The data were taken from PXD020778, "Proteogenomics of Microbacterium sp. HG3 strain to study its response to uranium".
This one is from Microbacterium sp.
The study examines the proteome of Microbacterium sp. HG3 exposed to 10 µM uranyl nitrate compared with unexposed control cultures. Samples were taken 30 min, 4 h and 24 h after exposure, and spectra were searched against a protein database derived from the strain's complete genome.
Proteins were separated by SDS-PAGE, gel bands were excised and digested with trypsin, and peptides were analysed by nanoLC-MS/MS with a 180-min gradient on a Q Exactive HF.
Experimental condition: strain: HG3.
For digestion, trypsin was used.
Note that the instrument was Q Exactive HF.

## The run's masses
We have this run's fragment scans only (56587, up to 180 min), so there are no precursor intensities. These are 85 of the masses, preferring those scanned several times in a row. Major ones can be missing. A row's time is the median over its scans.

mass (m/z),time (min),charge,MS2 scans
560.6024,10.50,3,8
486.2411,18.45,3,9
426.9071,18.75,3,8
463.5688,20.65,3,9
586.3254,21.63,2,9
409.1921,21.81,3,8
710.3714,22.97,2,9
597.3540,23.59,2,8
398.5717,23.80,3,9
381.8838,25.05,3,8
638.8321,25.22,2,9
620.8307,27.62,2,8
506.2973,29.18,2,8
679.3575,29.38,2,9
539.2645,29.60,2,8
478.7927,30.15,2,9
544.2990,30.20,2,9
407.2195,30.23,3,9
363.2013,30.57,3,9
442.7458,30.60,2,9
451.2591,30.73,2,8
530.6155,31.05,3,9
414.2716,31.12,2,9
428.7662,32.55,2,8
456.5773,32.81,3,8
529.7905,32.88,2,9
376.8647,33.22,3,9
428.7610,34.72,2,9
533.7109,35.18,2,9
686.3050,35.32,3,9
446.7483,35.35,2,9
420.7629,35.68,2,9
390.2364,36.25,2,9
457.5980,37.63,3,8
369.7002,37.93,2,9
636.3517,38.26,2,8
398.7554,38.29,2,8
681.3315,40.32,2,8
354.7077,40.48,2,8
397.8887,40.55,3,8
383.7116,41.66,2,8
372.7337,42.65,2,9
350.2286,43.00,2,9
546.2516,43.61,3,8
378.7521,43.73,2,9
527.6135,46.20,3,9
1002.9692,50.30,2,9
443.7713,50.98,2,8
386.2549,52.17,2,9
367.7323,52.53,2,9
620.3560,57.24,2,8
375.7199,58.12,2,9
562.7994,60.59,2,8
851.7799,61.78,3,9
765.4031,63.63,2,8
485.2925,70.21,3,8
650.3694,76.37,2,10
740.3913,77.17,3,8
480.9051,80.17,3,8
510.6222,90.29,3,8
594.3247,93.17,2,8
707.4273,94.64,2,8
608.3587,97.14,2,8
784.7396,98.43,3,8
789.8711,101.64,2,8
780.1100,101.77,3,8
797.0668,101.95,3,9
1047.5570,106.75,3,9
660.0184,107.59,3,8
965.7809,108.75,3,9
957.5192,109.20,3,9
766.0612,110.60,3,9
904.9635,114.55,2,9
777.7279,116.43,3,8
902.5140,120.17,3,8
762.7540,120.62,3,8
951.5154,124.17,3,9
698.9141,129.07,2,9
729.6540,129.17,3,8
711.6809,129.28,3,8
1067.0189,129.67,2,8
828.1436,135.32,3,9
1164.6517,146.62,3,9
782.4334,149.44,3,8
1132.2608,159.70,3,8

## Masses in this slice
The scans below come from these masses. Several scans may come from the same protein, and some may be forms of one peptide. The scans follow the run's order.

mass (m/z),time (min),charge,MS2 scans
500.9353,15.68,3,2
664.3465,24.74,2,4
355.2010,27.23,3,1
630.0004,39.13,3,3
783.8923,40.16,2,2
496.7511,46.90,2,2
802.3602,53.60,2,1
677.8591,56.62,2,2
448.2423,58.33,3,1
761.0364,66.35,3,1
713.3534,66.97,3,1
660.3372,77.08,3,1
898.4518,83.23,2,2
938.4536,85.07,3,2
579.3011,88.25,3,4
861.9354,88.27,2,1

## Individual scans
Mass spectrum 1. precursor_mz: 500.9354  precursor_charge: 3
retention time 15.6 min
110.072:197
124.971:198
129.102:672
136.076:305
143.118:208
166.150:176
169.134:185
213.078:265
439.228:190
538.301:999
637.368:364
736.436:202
Peak annotations: 439.228 (y3 +YTR), 538.301 (y4 +V), 637.368 (y5 +V), 736.436 (y6 +V), 110.072 (H immonium), 136.076 (Y immonium)
Best match: LADRGHDVVVYTR [90%]

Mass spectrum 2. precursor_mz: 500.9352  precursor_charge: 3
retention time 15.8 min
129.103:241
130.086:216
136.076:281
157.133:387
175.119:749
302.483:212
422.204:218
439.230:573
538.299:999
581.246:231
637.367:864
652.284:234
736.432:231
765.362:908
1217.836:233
Same precursor as scan 1 and at about the same time. Shared peaks include scan 1's y3, y4, y5 and y6.
Peak annotations: 175.119 (y1 +R), 439.230 (y3 +YT), 538.299 (y4 +V), 637.367 (y5 +V), 736.432 (y6 +V), 765.362 (b7), 422.204 (y3-17), 157.133 (a2), 136.076 (Y immonium)
Best match: LADRGHDVVVYTR [90%]

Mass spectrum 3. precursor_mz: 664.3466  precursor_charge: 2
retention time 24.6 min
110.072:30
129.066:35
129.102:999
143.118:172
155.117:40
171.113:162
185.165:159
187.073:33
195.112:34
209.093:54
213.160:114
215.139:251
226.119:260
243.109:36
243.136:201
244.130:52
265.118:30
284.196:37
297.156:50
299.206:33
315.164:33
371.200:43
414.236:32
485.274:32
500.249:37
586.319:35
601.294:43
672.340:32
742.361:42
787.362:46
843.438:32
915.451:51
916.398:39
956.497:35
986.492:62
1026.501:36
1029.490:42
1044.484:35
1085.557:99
Peak annotations: no assignments
Best match: unassigned

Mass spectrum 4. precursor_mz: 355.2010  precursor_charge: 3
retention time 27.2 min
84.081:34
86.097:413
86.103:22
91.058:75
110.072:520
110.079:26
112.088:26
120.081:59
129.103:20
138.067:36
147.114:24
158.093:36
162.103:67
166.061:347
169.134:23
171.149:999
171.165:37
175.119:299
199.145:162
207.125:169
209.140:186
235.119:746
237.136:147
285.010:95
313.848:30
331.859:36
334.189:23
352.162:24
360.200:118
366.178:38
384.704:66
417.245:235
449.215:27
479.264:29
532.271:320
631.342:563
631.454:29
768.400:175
Peak annotations: 175.119 (y1 +R), 417.245 (y3 +LE), 532.271 (y4 +D), 631.342 (y5 +V), 768.400 (y6 +H), 384.704 (y6^2), 199.145 (b2 +VV), 158.093 (y1-17), 171.149 (a2), 207.125 (int PH-28), 209.140 (int HV-28), 235.119 (int PH), 237.136 (int HV), 334.189 (int VPH), 352.162 (int HVD), 449.215 (int PHVD), 86.097 (L/I immonium), 110.072 (H immonium), 112.088 (R-17 immonium)
Best match: VVPHVDLER [99%]

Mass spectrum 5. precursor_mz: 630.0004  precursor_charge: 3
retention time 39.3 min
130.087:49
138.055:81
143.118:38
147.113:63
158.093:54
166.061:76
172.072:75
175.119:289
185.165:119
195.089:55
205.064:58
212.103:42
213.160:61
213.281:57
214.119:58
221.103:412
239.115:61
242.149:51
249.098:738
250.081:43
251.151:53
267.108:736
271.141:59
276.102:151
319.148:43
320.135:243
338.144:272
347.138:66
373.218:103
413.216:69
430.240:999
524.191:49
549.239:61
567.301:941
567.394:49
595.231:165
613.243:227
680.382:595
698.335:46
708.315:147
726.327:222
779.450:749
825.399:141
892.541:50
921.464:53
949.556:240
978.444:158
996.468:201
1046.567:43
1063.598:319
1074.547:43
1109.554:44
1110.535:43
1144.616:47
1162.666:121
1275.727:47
Peak annotations: 175.119 (y1 +R), 373.218 (y3 +PT), 430.240 (y4 +G), 567.301 (y5 +H), 680.382 (y6 +L), 779.450 (y7 +V), 892.541 (y8 +I), 949.556 (y9 +G), 1063.598 (y10 +N), 1162.666 (y11 +V), 267.108 (b2 +EH), 338.144 (b3 +A), 613.243 (b6 +M(+15.99)GA), 726.327 (b7 +I), 825.399 (b8 +V), 996.468 (b10 +NG), 1109.554 (b11 +I), 158.093 (y1-17), 413.216 (y4-17), 1046.567 (y10-17), 249.098 (b2-18), 320.135 (b3-18), 524.191 (b5-18), 549.239 (b6-64), 595.231 (b6-18), 708.315 (b7-18), 978.444 (b10-18), 1144.616 (b12-64), 239.115 (a2), 172.072 (int NG), 185.165 (int IV-28), 195.089 (int HG), 205.064 (int M(+15.99)G), 213.160 (int IV), 214.119 (int VN), 242.149 (int GAI), 251.151 (int LH), 271.141 (int VNG), 276.102 (int AM(+15.99)G), 347.138 (int AM(+15.99)GA)
Best match: EHAM(+15.99)GAIVNGIVLHGPTR [99%]

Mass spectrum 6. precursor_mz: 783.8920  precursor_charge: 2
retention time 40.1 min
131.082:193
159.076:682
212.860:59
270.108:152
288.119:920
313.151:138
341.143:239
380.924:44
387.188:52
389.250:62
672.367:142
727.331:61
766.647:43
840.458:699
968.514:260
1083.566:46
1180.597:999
Peak annotations: 389.250 (y3 +TLR), 672.367 (y6 +PAD), 840.458 (y8 +PA), 968.514 (y10 +GA), 1180.597 (y12 +PD), 159.076 (b2 +SA), 288.119 (b3 +E), 387.188 (b4 +V), 727.331 (b8), 270.108 (b3-18), 131.082 (a2), 341.143 (int PDGA)
Best match: SAEVPDGAPAPADTLR [90%]

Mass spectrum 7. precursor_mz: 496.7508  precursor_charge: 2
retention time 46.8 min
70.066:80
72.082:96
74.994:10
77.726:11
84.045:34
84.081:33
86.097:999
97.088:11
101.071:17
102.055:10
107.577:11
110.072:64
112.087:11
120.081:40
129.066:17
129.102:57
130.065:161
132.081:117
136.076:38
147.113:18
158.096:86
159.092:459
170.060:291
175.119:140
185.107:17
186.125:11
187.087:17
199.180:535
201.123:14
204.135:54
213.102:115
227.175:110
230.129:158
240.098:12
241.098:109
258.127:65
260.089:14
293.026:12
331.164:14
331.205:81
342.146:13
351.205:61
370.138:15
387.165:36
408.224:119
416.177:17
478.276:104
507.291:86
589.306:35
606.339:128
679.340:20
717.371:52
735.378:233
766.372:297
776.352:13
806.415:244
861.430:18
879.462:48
Peak annotations: 175.119 (y1 +R), 331.205 (y3 +GV), 478.276 (y4 +F), 606.339 (y5 +Q), 735.378 (y6 +E), 806.415 (y7 +A), 258.127 (b2 +WA), 387.165 (b3 +E), 589.306 (y5-17), 717.371 (y6-18), 230.129 (a2), 72.082 (V immonium), 84.045 (E-18 immonium), 101.071 (Q immonium), 102.055 (E immonium), 112.087 (R-17 immonium), 120.081 (F immonium), 159.092 (W immonium)
Best match: WAEQFGVR [99%]
Further peaks fit a co-eluting peptide: LLSGDVGFGK (2+, m/z 496.77): 147.113 (y1), 204.135 (y2), 227.175 (b2), 351.205 (y3), 408.224 (y4), 507.291 (y5), 679.340 (y7), 766.372 (y8), 879.462 (y9)

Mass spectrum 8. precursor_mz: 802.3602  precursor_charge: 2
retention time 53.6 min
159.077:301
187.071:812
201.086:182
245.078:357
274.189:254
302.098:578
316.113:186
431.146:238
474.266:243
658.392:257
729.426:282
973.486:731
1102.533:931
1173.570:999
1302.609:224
Peak annotations: 274.189 (y2 +VR), 474.266 (y4 +AE), 658.392 (y6 +AL), 729.426 (y7 +A), 973.486 (y9 +DE), 1102.533 (y10 +E), 1173.570 (y11 +A), 1302.609 (y12 +E), 187.071 (b2 +DA), 302.098 (b3 +D), 431.146 (b4 +E), 159.077 (a2), 201.086 (int EA), 245.078 (int DE), 316.113 (int ADE)
Best match: DADEAEDEAALAEVR [99%]

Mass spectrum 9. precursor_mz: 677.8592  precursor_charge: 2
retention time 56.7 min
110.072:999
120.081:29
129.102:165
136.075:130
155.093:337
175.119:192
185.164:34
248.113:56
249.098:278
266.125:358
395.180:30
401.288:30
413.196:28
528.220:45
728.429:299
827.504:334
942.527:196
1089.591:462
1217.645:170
Peak annotations: 175.119 (y1 +R), 401.288 (y3 +LI), 728.429 (y6 +PTE), 827.504 (y7 +V), 942.527 (y8 +D), 1089.591 (y9 +F), 1217.645 (y10 +Q), 266.125 (b2 +HQ), 413.196 (b3 +F), 528.220 (b4 +D), 248.113 (b2-18), 249.098 (b2-17), 395.180 (b3-18), 110.072 (H immonium), 120.081 (F immonium)
Best match: HQFDVPTELIR [99%]

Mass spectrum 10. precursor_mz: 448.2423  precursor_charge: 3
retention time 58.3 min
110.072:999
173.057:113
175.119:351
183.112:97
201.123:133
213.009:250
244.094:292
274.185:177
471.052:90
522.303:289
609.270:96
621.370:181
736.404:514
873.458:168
Peak annotations: 175.119 (y1 +R), 522.303 (y4 +FLS), 621.370 (y5 +V), 736.404 (y6 +D), 873.458 (y7 +H), 201.123 (a2), 173.057 (int DG), 244.094 (int DGA), 110.072 (H immonium)
Best match: IDGALHDVFLSR [90%]

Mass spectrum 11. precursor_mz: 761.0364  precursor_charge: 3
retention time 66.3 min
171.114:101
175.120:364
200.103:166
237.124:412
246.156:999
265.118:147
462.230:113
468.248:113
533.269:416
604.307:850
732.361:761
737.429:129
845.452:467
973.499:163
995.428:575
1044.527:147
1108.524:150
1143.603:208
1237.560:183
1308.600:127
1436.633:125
Peak annotations: 175.120 (y1 +R), 246.156 (y2 +A), 462.230 (y4 +TD), 533.269 (y5 +A), 604.307 (y6 +A), 732.361 (y7 +Q), 845.452 (y8 +L), 973.499 (y9 +Q), 1044.527 (y10 +A), 995.428 (b8), 1108.524 (b9 +L), 1237.560 (b10 +E), 1308.600 (b11 +A), 1436.633 (b12 +Q), 200.103 (int AQ)
Best match: YLNRDM(+15.99)ADLEAQLQAATDAR [99%]

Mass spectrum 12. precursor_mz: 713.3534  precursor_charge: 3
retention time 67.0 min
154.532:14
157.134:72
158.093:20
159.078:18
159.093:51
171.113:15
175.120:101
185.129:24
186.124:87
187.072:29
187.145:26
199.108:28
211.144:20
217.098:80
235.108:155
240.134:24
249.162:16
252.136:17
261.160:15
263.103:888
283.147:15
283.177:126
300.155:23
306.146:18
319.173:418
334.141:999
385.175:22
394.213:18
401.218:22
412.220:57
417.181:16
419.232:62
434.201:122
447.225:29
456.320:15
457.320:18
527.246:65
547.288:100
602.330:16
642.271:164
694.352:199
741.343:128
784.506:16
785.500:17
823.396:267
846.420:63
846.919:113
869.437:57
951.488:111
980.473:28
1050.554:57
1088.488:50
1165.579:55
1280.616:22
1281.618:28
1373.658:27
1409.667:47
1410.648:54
Peak annotations: 175.120 (y1 +R), 319.173 (y3 +SG), 434.201 (y4 +D), 547.288 (y5 +L), 694.352 (y6 +F), 823.396 (y7 +E), 951.488 (y8 +K), 1050.554 (y9 +V), 1165.579 (y10 +D), 1280.616 (y11 +D), 1409.667 (y12 +E), 846.420 (y15^2 +PGK), 263.103 (b2 +FD), 334.141 (b3 +A), 447.225 (b4 +L), 1088.488 (b10), 158.093 (y1-17), 235.108 (a2), 306.146 (a3), 419.232 (a4), 157.134 (int AL-28), 159.078 (int DA-28), 185.129 (int AL), 186.124 (int GK), 187.072 (int DA), 211.144 (int LP), 261.160 (int FL), 283.177 (int PGK), 300.155 (int DAL), 642.271 (int PGKEDD), 846.919 (y15^2 isotope), 1281.618 (y11 isotope)
Best match: FDALPGKEDDVKEFLDSGR [99%]
Further peaks fit a co-eluting peptide: AAPTADIVVEPLVK (2+, m/z 711.91): 240.134 (b3), 412.220 (b5), 456.320 (y4), 527.246 (b6)

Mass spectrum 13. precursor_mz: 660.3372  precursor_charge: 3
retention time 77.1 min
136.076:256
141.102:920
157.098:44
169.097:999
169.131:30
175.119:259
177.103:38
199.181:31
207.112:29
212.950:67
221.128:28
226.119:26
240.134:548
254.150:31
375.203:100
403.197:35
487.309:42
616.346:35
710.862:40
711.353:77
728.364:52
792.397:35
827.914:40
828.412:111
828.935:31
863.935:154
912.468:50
Peak annotations: 175.119 (y1 +R), 487.309 (y4 +VGR), 616.346 (y5 +E), 710.862 (y13^2), 792.397 (y14^2 +Y), 827.914 (y15^2 +A), 157.098 (b2 +GV), 254.150 (b3 +P), 728.364 (y6-17), 240.134 (int PAA), 403.197 (int PAAY), 136.076 (Y immonium)
Best match: GVPAAYGGFETAIEEVGRR [90%]

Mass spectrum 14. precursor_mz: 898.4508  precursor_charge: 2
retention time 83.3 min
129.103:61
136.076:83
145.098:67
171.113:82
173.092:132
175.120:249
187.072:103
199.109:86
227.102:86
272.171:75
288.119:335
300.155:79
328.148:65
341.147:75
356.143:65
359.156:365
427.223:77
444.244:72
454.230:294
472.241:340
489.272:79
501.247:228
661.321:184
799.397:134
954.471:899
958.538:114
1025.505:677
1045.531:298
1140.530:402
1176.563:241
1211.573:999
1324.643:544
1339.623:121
Peak annotations: 175.120 (y1 +R), 501.247 (y3 +YY), 954.471 (y8), 1025.505 (y9 +A), 1140.530 (y10 +D), 1211.573 (y11 +A), 1324.643 (y12 +I), 173.092 (b2 +TA), 288.119 (b3 +D), 359.156 (b4 +A), 472.241 (b5 +L), 341.147 (b4-18), 454.230 (b5-18), 145.098 (a2), 444.244 (a5), 171.113 (int GI), 187.072 (int AD), 300.155 (int DAL), 136.076 (Y immonium)
Best match: TADALIADAPGIADYYR [99%]

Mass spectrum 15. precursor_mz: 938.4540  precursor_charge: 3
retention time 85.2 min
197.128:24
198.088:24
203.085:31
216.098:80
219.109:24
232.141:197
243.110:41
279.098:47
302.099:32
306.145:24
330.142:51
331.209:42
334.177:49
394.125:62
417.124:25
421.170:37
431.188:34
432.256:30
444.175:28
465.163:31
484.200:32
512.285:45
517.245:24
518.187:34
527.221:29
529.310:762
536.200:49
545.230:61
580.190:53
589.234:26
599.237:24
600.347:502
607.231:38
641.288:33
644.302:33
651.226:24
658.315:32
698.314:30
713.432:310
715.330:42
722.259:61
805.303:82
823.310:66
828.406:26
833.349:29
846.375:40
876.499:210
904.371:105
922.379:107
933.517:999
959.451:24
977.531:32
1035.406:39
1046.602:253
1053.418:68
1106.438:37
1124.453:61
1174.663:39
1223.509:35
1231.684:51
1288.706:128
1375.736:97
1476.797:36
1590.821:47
Peak annotations: 232.141 (y2 +GR), 331.209 (y3 +V), 432.256 (y4 +T), 529.310 (y5 +P), 600.347 (y6 +A), 713.432 (y7 +L), 876.499 (y8 +Y), 933.517 (y9 +G), 1046.602 (y10 +I), 1174.663 (y11 +Q), 1231.684 (y12 +G), 1288.706 (y13 +G), 1375.736 (y14 +S), 1476.797 (y15 +T), 1590.821 (y16 +N), 306.145 (b3 +AAY), 421.170 (b4 +D), 536.200 (b5 +D), 607.231 (b6 +A), 722.259 (b7 +D), 823.310 (b8 +T), 922.379 (b9 +V), 1053.418 (b10 +M), 1124.453 (b11 +A), 512.285 (y5-17), 518.187 (b5-18), 589.234 (b6-18), 805.303 (b8-18), 904.371 (b9-18), 1035.406 (b10-18), 1106.438 (b11-18), 198.088 (int NT-18), 203.085 (int MA), 216.098 (int NT), 243.110 (int GGQ), 279.098 (int YD), 302.099 (int DDA), 330.142 (int SGGQ), 334.177 (int IGY), 394.125 (int YDD), 417.124 (int DDAD), 465.163 (int AYDD)
Best match: AAYDDADTVMAVNTSGGQIGYLAPTVGR [99%]

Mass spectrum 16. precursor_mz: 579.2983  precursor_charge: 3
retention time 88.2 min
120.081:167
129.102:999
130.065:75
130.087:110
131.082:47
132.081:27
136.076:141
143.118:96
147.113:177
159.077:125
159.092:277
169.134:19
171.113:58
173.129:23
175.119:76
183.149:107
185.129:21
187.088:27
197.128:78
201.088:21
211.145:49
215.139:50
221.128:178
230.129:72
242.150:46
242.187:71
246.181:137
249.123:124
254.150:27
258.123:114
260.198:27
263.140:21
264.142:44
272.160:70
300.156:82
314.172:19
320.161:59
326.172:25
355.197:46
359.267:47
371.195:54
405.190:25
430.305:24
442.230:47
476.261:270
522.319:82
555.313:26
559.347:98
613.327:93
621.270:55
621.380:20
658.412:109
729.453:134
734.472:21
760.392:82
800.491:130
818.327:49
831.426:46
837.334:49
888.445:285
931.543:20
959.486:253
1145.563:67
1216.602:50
Peak annotations: 175.119 (y1 +R), 476.261 (y4 +PGF), 613.327 (y5 +H), 760.392 (y6 +F), 831.426 (y7 +A), 888.445 (y8 +G), 959.486 (y9 +A), 1145.563 (y10 +W), 1216.602 (y11 +A), 159.077 (b2 +TG), 272.160 (b3 +I), 254.150 (b3-18), 355.197 (b4-18), 131.082 (a2), 320.161 (int TFA), 405.190 (int FAW), 120.081 (F immonium), 159.092 (W immonium)
Best match: TGITFAWAGAFHPGFR [90%]

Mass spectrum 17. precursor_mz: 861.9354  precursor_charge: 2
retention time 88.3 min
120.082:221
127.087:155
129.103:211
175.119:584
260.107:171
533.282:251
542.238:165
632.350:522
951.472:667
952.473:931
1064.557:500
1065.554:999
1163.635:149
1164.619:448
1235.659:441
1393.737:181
Peak annotations: 175.119 (y1 +R), 533.282 (y4 +PFN), 632.350 (y5 +V), 951.472 (y8 +GFD), 1064.557 (y9 +I), 1163.635 (y10 +V), 260.107 (b3 +AMG), 542.238 (b7-18), 120.082 (F immonium)
Best match: AMGAGTAVIGFDVPFNR [90%]

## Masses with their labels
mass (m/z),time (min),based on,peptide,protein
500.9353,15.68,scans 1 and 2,LADRGHDVVVYTR,DUF1972 domain-containing protein (A0ACD4B720)
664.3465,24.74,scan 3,not assigned,-
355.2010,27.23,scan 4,VVPHVDLER,-
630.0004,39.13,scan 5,EHAM(+15.99)GAIVNGIVLHGPTR,-
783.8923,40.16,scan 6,SAEVPDGAPAPADTLR,-
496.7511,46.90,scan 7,WAEQFGVR,DUF1972 domain-containing protein (A0ACD4B720)
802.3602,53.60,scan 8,DADEAEDEAALAEVR,-
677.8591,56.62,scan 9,HQFDVPTELIR,DUF1972 domain-containing protein (A0ACD4B720)
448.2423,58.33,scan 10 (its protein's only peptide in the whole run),IDGALHDVFLSR,Lysophospholipase (A0A4Y4B7Z5) (rests on one peptide)
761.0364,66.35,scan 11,YLNRDM(+15.99)ADLEAQLQAATDAR,-
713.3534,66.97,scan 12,FDALPGKEDDVKEFLDSGR,-
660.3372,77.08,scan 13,GVPAAYGGFETAIEEVGRR,DUF1972 domain-containing protein (A0ACD4B720)
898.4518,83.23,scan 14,TADALIADAPGIADYYR,DUF1972 domain-containing protein (A0ACD4B720)
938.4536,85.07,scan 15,AAYDDADTVMAVNTSGGQIGYLAPTVGR,-
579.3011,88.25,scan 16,TGITFAWAGAFHPGFR,-
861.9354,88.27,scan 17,AMGAGTAVIGFDVPFNR,DUF1972 domain-containing protein (A0ACD4B720)

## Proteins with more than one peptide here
- Scans 1, 2, 7, 9, 13, 14 and 17: 6 peptides of DUF1972 domain-containing protein (NMQ05_02745, A0ACD4B720, Microbacterium maritypicum). These scans cover residues 16-47, 139-174 and 291-307 of its 398 residues.